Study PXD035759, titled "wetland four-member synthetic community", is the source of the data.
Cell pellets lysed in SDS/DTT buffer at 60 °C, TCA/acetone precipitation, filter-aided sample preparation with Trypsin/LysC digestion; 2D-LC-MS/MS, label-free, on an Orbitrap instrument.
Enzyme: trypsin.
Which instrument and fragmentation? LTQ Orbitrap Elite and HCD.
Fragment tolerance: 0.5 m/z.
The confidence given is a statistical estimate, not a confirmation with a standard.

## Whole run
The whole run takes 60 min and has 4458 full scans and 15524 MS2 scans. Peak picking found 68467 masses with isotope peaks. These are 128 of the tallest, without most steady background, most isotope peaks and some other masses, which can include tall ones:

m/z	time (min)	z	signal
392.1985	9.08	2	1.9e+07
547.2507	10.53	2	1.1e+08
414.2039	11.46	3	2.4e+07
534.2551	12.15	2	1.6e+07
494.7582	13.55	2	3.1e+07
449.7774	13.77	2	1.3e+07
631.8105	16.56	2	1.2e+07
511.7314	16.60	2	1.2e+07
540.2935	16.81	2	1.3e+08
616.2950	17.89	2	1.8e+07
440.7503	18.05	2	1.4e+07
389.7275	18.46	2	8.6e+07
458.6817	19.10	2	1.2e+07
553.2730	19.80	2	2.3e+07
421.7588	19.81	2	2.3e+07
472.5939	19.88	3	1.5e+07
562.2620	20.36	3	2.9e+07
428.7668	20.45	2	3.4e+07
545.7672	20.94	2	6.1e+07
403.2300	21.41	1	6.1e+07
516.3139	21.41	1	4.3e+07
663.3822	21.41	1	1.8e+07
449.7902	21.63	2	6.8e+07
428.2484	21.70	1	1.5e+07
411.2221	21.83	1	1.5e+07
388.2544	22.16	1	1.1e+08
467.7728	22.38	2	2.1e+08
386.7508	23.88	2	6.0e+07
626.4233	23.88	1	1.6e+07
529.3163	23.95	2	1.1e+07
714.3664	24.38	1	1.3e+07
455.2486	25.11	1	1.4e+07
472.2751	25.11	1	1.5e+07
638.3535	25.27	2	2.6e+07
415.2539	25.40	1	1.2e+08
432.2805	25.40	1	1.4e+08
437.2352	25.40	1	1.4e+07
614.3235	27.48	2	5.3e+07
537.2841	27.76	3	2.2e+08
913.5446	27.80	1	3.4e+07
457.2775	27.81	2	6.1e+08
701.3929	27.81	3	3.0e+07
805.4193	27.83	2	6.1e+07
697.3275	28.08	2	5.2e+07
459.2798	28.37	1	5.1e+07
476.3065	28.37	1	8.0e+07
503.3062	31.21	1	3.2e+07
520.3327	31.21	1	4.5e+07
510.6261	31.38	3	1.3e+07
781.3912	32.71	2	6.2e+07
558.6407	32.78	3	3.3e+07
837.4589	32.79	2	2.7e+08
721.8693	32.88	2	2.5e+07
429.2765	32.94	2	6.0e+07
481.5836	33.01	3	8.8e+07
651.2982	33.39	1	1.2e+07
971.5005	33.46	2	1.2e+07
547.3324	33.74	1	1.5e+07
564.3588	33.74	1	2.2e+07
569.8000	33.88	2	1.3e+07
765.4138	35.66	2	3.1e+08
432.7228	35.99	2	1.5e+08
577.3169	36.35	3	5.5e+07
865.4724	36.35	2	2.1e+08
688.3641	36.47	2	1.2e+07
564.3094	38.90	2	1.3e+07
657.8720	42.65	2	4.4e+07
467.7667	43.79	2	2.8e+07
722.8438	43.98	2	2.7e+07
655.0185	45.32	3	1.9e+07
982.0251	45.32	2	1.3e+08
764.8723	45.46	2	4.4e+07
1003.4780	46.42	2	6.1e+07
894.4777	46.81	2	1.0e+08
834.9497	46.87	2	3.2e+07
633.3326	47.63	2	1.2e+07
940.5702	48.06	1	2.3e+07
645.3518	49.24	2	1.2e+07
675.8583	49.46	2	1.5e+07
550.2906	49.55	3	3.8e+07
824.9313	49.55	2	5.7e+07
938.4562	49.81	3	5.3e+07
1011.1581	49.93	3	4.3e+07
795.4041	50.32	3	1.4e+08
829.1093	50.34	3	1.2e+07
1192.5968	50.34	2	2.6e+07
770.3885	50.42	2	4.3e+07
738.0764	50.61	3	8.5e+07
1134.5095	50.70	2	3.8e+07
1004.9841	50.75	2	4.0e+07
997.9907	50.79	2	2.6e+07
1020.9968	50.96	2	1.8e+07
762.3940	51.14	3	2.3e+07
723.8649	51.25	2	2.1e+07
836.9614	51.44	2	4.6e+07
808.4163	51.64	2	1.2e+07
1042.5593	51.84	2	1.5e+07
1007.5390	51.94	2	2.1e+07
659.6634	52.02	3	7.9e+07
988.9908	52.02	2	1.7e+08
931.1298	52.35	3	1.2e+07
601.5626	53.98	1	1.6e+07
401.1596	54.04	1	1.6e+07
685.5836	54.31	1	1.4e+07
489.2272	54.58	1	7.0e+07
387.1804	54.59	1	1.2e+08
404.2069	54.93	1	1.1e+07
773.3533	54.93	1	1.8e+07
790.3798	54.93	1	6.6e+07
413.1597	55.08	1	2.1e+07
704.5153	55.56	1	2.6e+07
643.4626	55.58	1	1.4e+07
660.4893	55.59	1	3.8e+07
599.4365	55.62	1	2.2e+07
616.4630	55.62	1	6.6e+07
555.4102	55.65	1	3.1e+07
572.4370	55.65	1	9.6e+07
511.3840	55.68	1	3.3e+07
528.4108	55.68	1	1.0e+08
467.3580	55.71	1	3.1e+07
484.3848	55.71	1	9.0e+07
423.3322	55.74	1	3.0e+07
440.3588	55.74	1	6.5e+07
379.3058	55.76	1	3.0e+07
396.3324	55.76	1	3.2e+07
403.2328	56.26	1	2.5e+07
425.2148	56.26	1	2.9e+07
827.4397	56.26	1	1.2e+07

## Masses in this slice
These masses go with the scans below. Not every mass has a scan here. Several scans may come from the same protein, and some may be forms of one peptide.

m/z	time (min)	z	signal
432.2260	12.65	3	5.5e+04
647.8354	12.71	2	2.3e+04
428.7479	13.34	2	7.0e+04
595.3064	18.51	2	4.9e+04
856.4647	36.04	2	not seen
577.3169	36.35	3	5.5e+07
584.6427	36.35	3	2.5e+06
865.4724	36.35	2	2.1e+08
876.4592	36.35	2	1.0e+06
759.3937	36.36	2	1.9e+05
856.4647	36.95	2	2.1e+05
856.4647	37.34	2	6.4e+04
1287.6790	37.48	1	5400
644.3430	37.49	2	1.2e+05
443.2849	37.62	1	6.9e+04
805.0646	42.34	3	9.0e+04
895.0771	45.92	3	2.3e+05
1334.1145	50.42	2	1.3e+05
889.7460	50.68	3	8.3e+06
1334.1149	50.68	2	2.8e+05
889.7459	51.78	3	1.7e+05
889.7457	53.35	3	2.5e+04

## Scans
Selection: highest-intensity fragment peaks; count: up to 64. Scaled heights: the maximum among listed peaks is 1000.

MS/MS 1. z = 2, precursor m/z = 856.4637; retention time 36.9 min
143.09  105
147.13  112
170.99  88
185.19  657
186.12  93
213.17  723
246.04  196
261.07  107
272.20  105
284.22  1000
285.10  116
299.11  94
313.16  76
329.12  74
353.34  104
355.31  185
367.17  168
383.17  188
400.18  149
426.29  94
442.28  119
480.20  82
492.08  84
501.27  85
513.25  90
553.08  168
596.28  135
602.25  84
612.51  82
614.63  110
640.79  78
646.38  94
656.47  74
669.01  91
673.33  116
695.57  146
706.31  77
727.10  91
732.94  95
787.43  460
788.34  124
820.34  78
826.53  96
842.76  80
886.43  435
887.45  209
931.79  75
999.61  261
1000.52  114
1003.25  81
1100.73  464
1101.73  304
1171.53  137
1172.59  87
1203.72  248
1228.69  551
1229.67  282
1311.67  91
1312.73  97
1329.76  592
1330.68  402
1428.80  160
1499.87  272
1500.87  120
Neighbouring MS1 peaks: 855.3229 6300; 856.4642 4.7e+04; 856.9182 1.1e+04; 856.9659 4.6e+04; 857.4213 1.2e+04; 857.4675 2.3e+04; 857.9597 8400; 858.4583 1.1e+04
Rank 1: VIAVTGATLVND(-h2o)DSLNK (30%) / VIAVTGATLVNDD(-h2o)SLNK (30%) / VIAVTGATLVNDDS(-h2o)LNK (30%)
The peaks do not settle the modification site.
Source protein: SLH domain-containing protein (Ccel_3398, B8I1Q1)
Annotated peaks for the first candidate:
b3	284.22
b2	213.17
a2	185.19
y13	1329.76
y12	1228.69
y10	1100.73
y7	787.43
y8	886.43
y13+i	1330.68
y10+i	1101.73
y12+i	1229.67
y15	1499.87
y9	999.61
y8+i	887.45
a4	355.31
y14	1428.80
b8-18	695.57
y11	1171.53
y7+i	788.34
y15+i	1500.87
y6	673.33
y9+i	1000.52
y1	147.13
y2	261.07
y13-17	1312.73
b9	826.53
y13-18	1311.67
y11+i	1172.59
b7	612.51

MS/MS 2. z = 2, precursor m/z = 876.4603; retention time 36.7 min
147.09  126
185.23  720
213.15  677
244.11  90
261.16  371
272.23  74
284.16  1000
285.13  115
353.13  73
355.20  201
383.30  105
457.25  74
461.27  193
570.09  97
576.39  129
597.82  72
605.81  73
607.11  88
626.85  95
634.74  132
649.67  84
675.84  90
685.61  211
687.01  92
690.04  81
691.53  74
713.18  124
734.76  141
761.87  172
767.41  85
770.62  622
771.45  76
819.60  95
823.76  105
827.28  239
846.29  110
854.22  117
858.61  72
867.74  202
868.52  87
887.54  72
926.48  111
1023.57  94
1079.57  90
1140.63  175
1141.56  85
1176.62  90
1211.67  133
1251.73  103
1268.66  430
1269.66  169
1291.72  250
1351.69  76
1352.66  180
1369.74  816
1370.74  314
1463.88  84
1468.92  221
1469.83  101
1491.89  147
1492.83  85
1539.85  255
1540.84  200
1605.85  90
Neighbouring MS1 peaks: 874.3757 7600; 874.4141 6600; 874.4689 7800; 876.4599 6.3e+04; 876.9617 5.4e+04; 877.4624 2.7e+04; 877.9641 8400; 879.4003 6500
Rank 1: VIAVTGATLVNDDSLNK with a sodium ion in place of a proton (+21.982 Da) (unlocalised) (90%)
Source protein: SLH domain-containing protein (Ccel_3398, B8I1Q1)
Annotated peaks:
b3	284.16
y13	1369.74
a2	185.23
b2	213.15
y15^2	770.62
y12	1268.66
y2	261.16
y13+i	1370.74
y15	1539.85
b13	1291.72
y7 or y16^2	827.28
y14	1468.92
y13^2	685.61
precursor-18^2	867.74
a4	355.20
y15+i	1540.84
y4	461.27
y13-17	1352.66
y10	1140.63
y12+i	1269.66
b15	1491.89
y11	1211.67
y5	576.39
y1	147.09
y6	713.18
y8	926.48
b4	383.30
y12-17	1251.73
y14+i	1469.83
b12	1176.62
b16	1605.85
y2-17	244.11
b15+i	1492.83
y10+i	1141.56
a15	1463.88
y13-18	1351.69

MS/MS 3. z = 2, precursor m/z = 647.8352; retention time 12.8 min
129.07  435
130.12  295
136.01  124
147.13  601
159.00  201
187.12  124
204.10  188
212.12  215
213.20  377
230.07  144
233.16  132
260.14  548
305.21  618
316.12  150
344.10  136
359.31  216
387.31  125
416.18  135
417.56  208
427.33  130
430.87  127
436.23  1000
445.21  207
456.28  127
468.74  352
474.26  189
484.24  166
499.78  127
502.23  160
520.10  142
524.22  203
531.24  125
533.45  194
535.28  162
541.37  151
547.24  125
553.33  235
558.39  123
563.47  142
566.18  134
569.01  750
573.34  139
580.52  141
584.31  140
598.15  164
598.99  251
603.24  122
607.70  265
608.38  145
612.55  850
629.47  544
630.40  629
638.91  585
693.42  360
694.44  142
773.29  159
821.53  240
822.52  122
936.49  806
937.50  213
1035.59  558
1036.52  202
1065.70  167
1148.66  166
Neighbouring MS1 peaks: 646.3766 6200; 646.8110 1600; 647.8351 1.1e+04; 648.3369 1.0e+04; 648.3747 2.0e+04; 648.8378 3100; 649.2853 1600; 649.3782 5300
Rank 1: ASAEDKGNYVIK (99%)
Source protein: SLH domain-containing protein (Ccel_3398, B8I1Q1)
Annotated peaks:
y11^2	612.55
y8 or b9	936.49
y10^2	569.01
y1	147.13
precursor-18^2	638.91
b10	1035.59
y2	260.14
y1-18	129.07
y6	693.42
y8^2 or b9^2	468.74
y7	821.53
y3	359.31
b3-18	212.12
b10+i	1036.52
b2	159.00
y9^2	533.45
b5	474.26
y9	1065.70
b11	1148.66
b8	773.29
b3	230.07
y6+i	694.44
b6-18	584.31
b5-18	456.28
b8^2	387.31
imm. Y	136.01
y7+i	822.52

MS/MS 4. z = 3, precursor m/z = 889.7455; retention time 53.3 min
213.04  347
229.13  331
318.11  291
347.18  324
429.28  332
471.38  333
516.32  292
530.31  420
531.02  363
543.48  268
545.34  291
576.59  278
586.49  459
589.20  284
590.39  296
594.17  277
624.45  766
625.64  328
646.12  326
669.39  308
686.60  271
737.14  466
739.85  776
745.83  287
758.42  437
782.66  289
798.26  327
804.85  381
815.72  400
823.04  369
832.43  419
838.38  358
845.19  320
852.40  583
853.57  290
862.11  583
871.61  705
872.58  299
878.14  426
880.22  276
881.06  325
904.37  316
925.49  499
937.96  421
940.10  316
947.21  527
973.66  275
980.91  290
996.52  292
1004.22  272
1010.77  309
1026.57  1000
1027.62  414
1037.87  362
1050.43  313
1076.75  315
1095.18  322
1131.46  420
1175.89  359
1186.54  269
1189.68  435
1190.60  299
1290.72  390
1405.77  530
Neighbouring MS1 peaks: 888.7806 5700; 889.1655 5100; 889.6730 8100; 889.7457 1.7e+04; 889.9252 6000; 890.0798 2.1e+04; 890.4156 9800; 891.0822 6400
Rank 1: GVKDDAFVNNAMDTYTSTLNFTDK (99%)
Source protein: SLH domain-containing protein (Ccel_3398, B8I1Q1)
Annotated peaks:
y9	1026.57
b14^2	739.85
y5	624.45
y12	1405.77
y8	925.49
b6	586.49
y10	1189.68
b11	1131.46
b8	832.43
y9+i	1027.62
y11	1290.72
y14^2	804.85
b10^2	531.02
y7	838.38
y5+i	625.64
y11^2	646.12
y10+i	1190.60

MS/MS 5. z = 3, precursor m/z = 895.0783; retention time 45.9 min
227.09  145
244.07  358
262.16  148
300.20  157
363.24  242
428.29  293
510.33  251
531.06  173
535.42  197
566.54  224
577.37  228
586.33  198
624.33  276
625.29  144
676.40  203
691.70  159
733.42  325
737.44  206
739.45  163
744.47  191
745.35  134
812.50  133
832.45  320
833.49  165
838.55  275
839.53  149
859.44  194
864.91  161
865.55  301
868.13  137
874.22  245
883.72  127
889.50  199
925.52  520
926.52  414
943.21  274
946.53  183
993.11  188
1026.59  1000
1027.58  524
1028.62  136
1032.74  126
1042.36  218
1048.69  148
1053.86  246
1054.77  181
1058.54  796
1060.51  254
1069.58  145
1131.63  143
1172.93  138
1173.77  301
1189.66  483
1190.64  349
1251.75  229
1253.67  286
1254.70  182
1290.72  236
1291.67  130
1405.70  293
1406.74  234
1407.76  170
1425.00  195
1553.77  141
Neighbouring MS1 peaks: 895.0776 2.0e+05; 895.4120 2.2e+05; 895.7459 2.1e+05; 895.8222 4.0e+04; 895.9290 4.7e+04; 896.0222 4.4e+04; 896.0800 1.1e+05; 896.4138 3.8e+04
Relative to scan 4, this peptide measures about 16.00 Da heavier. Shared peaks include that scan's b11, y5, y7, y8, y9, y10, y11 and y12. Shifted by that mass, divided by the ion's charge: scan 4's y14^2 to 812.50.
Rank 1: GVKDDAFVNNAM(ox)DTYTSTLNFTDK (99%)
Source protein: SLH domain-containing protein (Ccel_3398, B8I1Q1)
Annotated peaks:
y9	1026.59
y9+i	1027.58
y8	925.52
y10	1189.66
y10+i	1190.64
b7	733.42
b8	832.45
y12	1405.70
y5	624.33
y7	838.55
b10	1060.51
y4	510.33
y3	363.24
y11	1290.72
y12+i	1406.74
b11^2	566.54
y6	737.44
precursor-18^3	889.50
b6	586.33
b9	946.53
b10^2	531.06
b8+i	833.49
y7+i	839.53
y2	262.16
y5+i	625.29
b11	1131.63
y14^2	812.50
y11+i	1291.67

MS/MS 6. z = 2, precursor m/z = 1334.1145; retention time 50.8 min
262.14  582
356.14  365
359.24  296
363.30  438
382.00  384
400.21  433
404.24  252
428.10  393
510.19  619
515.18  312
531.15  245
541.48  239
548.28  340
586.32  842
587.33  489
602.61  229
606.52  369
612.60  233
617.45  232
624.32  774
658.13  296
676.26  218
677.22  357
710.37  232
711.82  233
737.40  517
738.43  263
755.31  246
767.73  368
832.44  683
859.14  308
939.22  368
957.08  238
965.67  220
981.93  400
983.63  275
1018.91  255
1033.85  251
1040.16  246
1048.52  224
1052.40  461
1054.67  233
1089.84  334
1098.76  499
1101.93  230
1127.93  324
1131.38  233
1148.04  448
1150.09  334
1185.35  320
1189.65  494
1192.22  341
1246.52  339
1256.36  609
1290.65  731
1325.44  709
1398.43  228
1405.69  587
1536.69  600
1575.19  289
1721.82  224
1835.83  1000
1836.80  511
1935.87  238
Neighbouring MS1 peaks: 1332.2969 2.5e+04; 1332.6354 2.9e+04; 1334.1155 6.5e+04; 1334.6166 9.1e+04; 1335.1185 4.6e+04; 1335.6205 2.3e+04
The same neutral mass as scan 4, at another charge, but 2 min earlier. Recurring here: scan 4's b6, b8, b11, y5, y10, y11 and y12.
Rank 1: GVKDDAFVNNAMDTYTSTLNFTDK (99%)
Source protein: SLH domain-containing protein (Ccel_3398, B8I1Q1)
Annotated peaks:
y16	1835.83
b6	586.32
y5	624.32
y11	1290.65
precursor-18^2	1325.44
b8	832.44
y4	510.19
y22^2	1256.36
y13	1536.69
y12	1405.69
y2	262.14
y6	737.40
y16+i	1836.80
y10	1189.65
y3	363.30
b4	400.21
y21^2	1192.22
b5	515.18
y6+i	738.43
b18-18^2	957.08
b11	1131.38
y15	1721.82

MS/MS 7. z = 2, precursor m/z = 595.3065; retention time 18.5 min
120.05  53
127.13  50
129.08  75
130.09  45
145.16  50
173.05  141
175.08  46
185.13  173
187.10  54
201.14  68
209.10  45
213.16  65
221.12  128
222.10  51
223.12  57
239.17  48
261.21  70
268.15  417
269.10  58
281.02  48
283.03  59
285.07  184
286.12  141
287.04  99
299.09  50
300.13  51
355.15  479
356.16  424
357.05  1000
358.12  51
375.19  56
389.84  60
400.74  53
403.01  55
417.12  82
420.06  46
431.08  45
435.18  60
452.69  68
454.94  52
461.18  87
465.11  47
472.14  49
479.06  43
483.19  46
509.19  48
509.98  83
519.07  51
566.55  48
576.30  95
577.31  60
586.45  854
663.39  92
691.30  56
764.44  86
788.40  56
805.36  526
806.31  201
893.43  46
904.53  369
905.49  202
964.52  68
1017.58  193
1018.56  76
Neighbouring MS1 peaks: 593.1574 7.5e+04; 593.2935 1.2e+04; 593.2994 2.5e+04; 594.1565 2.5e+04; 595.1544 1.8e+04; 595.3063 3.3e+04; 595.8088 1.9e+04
Relative to scan 2, the neutral mass is about 562.31 Da lighter. Shared peaks include that scan's y2, y4 and y5.
Rank 1: ATLVNDDSLNK (99%)
Source protein: SLH domain-containing protein (Ccel_3398, B8I1Q1)
Annotated peaks:
precursor-18^2	586.45
y7	805.36
b3-18	268.15
y8	904.53
y8+i	905.49
y7+i	806.31
y9	1017.58
b2	173.05
y5	576.30
y4	461.18
y9+i	1018.56
y1-18	129.08
y2	261.21
y6	691.30
a2	145.16

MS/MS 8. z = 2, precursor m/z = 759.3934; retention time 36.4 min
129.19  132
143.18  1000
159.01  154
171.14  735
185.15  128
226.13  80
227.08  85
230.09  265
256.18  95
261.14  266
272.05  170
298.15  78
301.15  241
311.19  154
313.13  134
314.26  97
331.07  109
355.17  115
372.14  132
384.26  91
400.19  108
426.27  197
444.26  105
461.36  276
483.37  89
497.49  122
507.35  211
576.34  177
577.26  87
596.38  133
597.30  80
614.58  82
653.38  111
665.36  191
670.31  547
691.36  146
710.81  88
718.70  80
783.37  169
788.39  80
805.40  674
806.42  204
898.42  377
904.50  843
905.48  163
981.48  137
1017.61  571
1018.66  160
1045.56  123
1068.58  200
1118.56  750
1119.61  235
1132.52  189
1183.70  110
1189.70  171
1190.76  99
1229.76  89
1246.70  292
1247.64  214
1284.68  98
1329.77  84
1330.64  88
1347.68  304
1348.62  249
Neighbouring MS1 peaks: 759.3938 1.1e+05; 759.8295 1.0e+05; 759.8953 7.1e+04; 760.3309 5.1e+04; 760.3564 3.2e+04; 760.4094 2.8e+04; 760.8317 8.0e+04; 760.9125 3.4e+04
Relative to scan 7, this peptide measures about 328.17 Da heavier. The peaks in common include scan 7's y2, y4, y5, y6, y7, y8 and y9.
Rank 1: AVTGATLVNDDSLNK (99%)
Source protein: SLH domain-containing protein (Ccel_3398, B8I1Q1)
Annotated peaks:
a2	143.18
y8	904.50
y10	1118.56
b2	171.14
y7	805.40
y9	1017.61
y13	1347.68
y12	1246.70
y4	461.36
y2	261.14
y13+i	1348.62
a4	301.15
y10+i	1119.61
y12+i	1247.64
y7+i	806.42
y5	576.34
y11	1189.70
b3	272.05
y8+i	905.48
y9+i	1018.66
b4-18	311.19
y6	691.36
b7-18	596.38
y1-18	129.19
b5	400.19
y4-17	444.26
y11+i	1190.76
b6-18	483.37
y13-17	1330.64
y5+i	577.26
y7-17	788.39

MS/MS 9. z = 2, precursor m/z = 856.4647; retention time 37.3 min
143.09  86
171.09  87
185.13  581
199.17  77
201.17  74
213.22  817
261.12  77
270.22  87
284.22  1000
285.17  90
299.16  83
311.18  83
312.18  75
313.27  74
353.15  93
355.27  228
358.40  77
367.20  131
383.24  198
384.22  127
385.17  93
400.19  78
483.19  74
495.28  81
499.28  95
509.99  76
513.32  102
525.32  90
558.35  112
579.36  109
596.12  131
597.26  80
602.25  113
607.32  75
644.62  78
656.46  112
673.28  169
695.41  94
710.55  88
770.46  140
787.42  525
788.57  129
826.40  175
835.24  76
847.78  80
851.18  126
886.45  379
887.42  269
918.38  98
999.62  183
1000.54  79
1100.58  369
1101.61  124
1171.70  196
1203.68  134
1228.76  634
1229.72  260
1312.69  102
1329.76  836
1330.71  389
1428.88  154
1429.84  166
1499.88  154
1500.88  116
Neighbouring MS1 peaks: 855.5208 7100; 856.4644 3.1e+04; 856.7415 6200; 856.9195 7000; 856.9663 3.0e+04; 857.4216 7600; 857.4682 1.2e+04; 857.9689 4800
Rank 1: VIAVTGATLVNDD(-h2o)SLNK (50%) / VIAVTGATLVNDDS(-h2o)LNK (25%) / VIAVTGATLVND(-h2o)DSLNK (15%)
The peaks do not settle the modification site.
Source protein: SLH domain-containing protein (Ccel_3398, B8I1Q1)
Annotated peaks for the first candidate:
b3	284.22
y13	1329.76
b2	213.22
y12	1228.76
a2	185.13
y7	787.42
y13+i	1330.71
y8	886.45
y10	1100.58
y8+i	887.42
y12+i	1229.72
a4	355.27
b4	383.24
y11	1171.70
y9	999.62
y6	673.28
y14+i	1429.84
y15	1499.88
y14	1428.88
y7-17	770.46
y7+i	788.57
y10+i	1101.61
y15+i	1500.88
y5	558.35
y13-18^2 or y6-17	656.46
a6	513.32
y13-17	1312.69
b8-18	695.41
y9+i	1000.54
y2	261.12

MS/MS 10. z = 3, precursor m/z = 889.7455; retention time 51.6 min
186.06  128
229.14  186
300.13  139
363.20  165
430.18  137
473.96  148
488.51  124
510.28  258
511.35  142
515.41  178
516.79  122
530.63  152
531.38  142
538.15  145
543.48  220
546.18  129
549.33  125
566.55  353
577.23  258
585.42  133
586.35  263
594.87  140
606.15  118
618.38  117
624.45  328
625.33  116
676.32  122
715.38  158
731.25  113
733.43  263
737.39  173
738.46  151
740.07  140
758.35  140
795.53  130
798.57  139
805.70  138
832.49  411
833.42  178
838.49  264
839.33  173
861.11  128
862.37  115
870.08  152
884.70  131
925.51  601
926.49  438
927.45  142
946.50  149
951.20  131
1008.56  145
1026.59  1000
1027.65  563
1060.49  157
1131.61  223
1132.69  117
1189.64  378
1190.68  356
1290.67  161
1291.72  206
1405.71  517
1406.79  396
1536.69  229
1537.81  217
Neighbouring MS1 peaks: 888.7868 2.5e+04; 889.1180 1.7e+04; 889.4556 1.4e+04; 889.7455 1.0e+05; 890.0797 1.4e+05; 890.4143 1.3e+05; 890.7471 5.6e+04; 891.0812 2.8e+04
The same precursor as scan 4, but 2 min earlier. Shared peaks include scan 4's b14^2, y5, y7, y8, y9, y10, y11 and y12.
Rank 1: GVKDDAFVNNAMDTYTSTLNFTDK (99%)
Source protein: SLH domain-containing protein (Ccel_3398, B8I1Q1)
Annotated peaks:
y9	1026.59
y8	925.51
y9+i	1027.65
y12	1405.71
y8+i	926.49
b8	832.49
y12+i	1406.79
y10	1189.64
y10+i	1190.68
b11^2	566.55
y5	624.45
y7	838.49
b7	733.43
b6	586.35
y4	510.28
y13	1536.69
b11	1131.61
y13+i	1537.81
b5	515.41
b8+i	833.42
y6	737.39
y7+i	839.33
y3	363.20
y11	1290.67
b7-18	715.38
b10	1060.49
b9	946.50
b9^2	473.96
y9-18	1008.56
b14^2	740.07
y14-18^2	795.53
b11+i	1132.69
y5+i	625.33

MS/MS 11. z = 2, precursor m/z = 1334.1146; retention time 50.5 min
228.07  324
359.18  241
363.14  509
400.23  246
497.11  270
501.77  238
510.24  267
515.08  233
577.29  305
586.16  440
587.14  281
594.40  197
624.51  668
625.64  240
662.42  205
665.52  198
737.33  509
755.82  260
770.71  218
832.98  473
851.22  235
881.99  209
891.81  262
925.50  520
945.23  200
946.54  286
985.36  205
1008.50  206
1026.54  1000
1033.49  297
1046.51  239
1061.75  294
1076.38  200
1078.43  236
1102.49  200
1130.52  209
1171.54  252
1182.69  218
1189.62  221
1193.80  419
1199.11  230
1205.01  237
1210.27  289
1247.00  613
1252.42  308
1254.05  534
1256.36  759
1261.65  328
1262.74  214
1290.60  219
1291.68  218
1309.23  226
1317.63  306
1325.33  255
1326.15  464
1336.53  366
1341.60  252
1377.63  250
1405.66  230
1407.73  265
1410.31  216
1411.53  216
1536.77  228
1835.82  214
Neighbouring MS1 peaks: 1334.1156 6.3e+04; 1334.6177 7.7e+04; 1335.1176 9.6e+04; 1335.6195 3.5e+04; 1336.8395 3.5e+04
The same neutral mass as scan 4, in a different charge state, but 3 min earlier. Recurring here: that scan's b6, y5, y8, y9, y10, y11 and y12.
Rank 1: GVKDDAFVNNAMDTYTSTLNFTDK (99%)
Source protein: SLH domain-containing protein (Ccel_3398, B8I1Q1)
Annotated peaks:
y9	1026.54
y22^2	1256.36
y5	624.51
y8	925.50
y6	737.33
y3	363.14
b6	586.16
b9	946.54
b5-18	497.11
y4	510.24
precursor-18^2	1325.33
y10-18	1171.54
b13	1377.63
b4	400.23
y5+i	625.64
b5	515.08
y12	1405.66
y13	1536.77
y10	1189.62
y11	1290.60
y11+i	1291.68
y16	1835.82
y9-18	1008.50

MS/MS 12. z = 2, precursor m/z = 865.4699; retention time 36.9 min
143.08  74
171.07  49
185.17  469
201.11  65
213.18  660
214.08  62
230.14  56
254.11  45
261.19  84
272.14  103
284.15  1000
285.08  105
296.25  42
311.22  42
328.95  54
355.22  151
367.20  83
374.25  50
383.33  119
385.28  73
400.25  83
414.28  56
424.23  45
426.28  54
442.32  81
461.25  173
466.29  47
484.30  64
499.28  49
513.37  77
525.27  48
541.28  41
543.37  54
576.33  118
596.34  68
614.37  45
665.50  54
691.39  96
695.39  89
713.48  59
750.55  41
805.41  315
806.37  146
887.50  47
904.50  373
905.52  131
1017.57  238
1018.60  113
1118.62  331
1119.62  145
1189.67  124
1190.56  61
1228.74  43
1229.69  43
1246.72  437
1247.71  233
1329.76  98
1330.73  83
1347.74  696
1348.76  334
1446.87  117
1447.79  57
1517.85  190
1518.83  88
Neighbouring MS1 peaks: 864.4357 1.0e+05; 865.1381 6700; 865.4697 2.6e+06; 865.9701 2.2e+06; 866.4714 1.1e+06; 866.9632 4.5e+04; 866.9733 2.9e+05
Against scan 2, the neutral mass is about 21.98 Da lighter. The peaks in common include scan 2's b2, b3, b4, y2, y4 and y5. Moved by the same mass: scan 2's y6 to 691.39, y8 to 904.50, y10 to 1118.62, y11 to 1189.67, y12 to 1246.72.
Rank 1: VIAVTGATLVNDDSLNK (99%)
Source protein: SLH domain-containing protein (Ccel_3398, B8I1Q1)
Annotated peaks:
b3	284.15
y13	1347.74
b2	213.18
a2	185.17
y12	1246.72
y8	904.50
y13+i	1348.76
y10	1118.62
y7	805.41
y9	1017.57
y12+i	1247.71
y15	1517.85
y4	461.25
a4	355.22
y7+i	806.37
y10+i	1119.62
y8+i	905.52
y11	1189.67
b4	383.33
y5	576.33
y14	1446.87
y9+i	1018.60
y13-18	1329.76
y6	691.39
b8-18	695.39
y15+i	1518.83
y2	261.19
a6	513.37
b5	484.30
y11+i	1190.56
b8	713.48
y14+i	1447.79
y13-18^2	665.50
y3	374.25
y8-17	887.50
b5-18	466.29
y12-17	1229.69
y12-18	1228.74
y15-18^2	750.55
b6	541.28

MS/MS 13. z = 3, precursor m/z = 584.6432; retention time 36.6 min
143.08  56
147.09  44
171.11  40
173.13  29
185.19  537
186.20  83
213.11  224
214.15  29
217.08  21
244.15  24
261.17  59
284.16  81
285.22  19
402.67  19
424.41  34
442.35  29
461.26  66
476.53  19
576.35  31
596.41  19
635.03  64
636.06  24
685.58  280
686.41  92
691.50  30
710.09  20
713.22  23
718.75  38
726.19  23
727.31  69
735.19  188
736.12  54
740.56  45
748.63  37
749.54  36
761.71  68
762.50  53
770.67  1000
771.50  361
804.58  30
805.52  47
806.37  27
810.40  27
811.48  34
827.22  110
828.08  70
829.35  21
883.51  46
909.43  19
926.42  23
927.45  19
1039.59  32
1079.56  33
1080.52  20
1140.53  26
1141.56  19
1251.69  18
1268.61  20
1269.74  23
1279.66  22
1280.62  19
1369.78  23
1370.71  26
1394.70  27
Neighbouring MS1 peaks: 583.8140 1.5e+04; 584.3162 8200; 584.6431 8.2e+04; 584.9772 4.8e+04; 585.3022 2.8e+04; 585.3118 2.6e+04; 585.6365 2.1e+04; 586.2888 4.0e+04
Rank 1: no peptide assigned

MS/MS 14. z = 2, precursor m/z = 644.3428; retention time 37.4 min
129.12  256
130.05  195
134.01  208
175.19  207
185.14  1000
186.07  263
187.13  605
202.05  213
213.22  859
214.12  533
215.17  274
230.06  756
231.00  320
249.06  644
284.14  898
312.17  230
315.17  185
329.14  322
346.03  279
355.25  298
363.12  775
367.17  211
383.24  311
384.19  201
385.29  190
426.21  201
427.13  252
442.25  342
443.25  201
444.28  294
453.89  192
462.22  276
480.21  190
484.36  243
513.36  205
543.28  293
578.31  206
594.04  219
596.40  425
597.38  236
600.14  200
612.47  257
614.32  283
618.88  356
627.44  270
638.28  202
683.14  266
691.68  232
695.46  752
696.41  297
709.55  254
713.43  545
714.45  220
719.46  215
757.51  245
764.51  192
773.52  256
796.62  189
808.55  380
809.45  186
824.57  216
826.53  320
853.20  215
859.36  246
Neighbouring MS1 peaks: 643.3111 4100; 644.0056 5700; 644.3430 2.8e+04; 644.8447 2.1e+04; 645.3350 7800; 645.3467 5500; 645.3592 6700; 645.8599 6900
Compared with scan 12, the neutral mass is about 442.25 Da lighter. Shared peaks include that scan's b2, b3, b4, b5 and b8. Moved by the same mass: that scan's y5 to 134.01 (y1 here), y6 to 249.06 (y2 here), y7 to 363.12 (y3 here), y8 to 462.22 (y4 here).
Rank 1: VIAVTGATLVNDD (99%)
Source protein: SLH domain-containing protein (Ccel_3398, B8I1Q1)
Annotated peaks:
a2	185.14
b3	284.14
b2	213.22
y3	363.12
b8-18	695.46
y2	249.06
b8	713.43
b9	826.53
b4	383.24
a4	355.25
b8-18+i	696.41
y4	462.22
b7	612.47
b5	484.36
b8+i	714.45
y1	134.01
a6	513.36

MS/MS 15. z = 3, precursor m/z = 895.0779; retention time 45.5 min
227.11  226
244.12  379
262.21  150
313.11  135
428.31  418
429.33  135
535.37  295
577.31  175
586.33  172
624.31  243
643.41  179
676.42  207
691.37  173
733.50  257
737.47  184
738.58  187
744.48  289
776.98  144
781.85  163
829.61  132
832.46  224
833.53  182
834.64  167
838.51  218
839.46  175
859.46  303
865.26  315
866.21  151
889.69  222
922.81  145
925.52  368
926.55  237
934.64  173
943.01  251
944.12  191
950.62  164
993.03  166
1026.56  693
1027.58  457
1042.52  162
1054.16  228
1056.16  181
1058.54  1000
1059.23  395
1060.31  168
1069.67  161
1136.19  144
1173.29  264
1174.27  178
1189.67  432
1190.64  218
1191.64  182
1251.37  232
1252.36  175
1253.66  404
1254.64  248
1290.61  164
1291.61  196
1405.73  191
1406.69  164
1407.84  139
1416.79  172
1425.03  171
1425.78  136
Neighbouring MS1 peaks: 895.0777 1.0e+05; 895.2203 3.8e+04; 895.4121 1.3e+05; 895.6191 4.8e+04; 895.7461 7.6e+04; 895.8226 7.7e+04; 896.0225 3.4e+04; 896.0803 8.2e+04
The same precursor as scan 5 and at about the same time. Recurring here: that scan's y5, y6, y7, y8, y9, y10, y11 and y12.
Rank 1: GVKDDAFVNNAM(ox)DTYTSTLNFTDK (99%)
Source protein: SLH domain-containing protein (Ccel_3398, B8I1Q1)
Annotated peaks:
y9	1026.56
y9+i	1027.58
y10	1189.67
y8	925.52
b7	733.50
y5	624.31
b8	832.46
y10+i	1190.64
y7	838.51
y12	1405.73
y6	737.47
b6	586.33
y11	1290.61
y12+i	1406.69
b10-18	1042.52
y2	262.21
y13^2	776.98
b15^2	829.61

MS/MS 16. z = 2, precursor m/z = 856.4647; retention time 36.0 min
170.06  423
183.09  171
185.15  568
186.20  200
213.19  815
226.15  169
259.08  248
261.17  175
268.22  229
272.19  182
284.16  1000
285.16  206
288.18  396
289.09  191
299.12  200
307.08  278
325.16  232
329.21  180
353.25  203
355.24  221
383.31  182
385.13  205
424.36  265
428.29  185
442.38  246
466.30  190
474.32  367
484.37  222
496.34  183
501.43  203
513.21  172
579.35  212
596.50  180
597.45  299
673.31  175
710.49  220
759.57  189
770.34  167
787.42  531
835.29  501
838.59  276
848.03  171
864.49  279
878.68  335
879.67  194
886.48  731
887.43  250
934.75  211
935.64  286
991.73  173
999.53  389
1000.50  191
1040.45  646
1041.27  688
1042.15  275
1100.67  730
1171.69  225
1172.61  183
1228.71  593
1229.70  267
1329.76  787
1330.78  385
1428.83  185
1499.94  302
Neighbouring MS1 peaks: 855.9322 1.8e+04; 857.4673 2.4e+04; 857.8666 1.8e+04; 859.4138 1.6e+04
Rank 1: VIAVTGATLVND(-h2o)DSLNK (35%) / VIAVTGATLVNDD(-h2o)SLNK (35%) / VIAVTGATLVNDDS(-h2o)LNK (15%)
The peaks do not settle the modification site.
Source protein: SLH domain-containing protein (Ccel_3398, B8I1Q1)
Annotated peaks for the first candidate:
b3	284.16
b2	213.19
y13	1329.76
y8	886.48
y10	1100.67
y12	1228.71
a2	185.15
y7	787.42
y9	999.53
y13+i	1330.78
y15	1499.94
y12+i	1229.70
y8+i	887.43
y11	1171.69
b5	484.37
a4	355.24
y9+i	1000.50
b5-18	466.30
y14	1428.83
y11+i	1172.61
b4	383.31
y2	261.17
y6	673.31
y7-17	770.34

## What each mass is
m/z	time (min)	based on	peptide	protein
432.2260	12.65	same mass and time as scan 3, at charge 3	ASAEDKGNYVIK	SLH domain-containing protein (B8I1Q1)
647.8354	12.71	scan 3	ASAEDKGNYVIK	SLH domain-containing protein (B8I1Q1)
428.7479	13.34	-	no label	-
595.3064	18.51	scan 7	ATLVNDDSLNK	SLH domain-containing protein (B8I1Q1)
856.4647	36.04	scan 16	VIAVTGATLVND(-h2o)DSLNK (site uncertain)	SLH domain-containing protein (B8I1Q1)
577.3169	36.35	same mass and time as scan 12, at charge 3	VIAVTGATLVNDDSLNK	SLH domain-containing protein (B8I1Q1)
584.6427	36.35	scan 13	no label	-
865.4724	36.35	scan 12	VIAVTGATLVNDDSLNK	SLH domain-containing protein (B8I1Q1)
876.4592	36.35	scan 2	VIAVTGATLVNDDSLNK + a sodium ion in place of a proton (+21.982 Da) (site open)	SLH domain-containing protein (B8I1Q1)
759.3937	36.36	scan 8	AVTGATLVNDDSLNK	SLH domain-containing protein (B8I1Q1)
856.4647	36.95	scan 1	VIAVTGATLVND(-h2o)DSLNK (site uncertain)	SLH domain-containing protein (B8I1Q1)
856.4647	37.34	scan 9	VIAVTGATLVNDD(-h2o)SLNK (site uncertain)	SLH domain-containing protein (B8I1Q1)
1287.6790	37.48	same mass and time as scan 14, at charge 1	VIAVTGATLVNDD	SLH domain-containing protein (B8I1Q1)
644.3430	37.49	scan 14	VIAVTGATLVNDD	SLH domain-containing protein (B8I1Q1)
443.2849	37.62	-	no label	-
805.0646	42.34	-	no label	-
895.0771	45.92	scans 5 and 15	GVKDDAFVNNAM(ox)DTYTSTLNFTDK	SLH domain-containing protein (B8I1Q1)
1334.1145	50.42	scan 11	GVKDDAFVNNAMDTYTSTLNFTDK	SLH domain-containing protein (B8I1Q1)
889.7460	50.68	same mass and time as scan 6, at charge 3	GVKDDAFVNNAMDTYTSTLNFTDK	SLH domain-containing protein (B8I1Q1)
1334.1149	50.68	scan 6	GVKDDAFVNNAMDTYTSTLNFTDK	SLH domain-containing protein (B8I1Q1)
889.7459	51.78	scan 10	GVKDDAFVNNAMDTYTSTLNFTDK	SLH domain-containing protein (B8I1Q1)
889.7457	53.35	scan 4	GVKDDAFVNNAMDTYTSTLNFTDK	SLH domain-containing protein (B8I1Q1)

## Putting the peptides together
- Scans 1, 2, 3, 4, 5, 6, 7, 8, 9, 10, 11, 12, 14, 15 and 16: 6 peptides of SLH domain-containing protein (Ccel_3398, B8I1Q1). These scans cover residues 570-581, 587-603 and 623-646 of its 974 residues.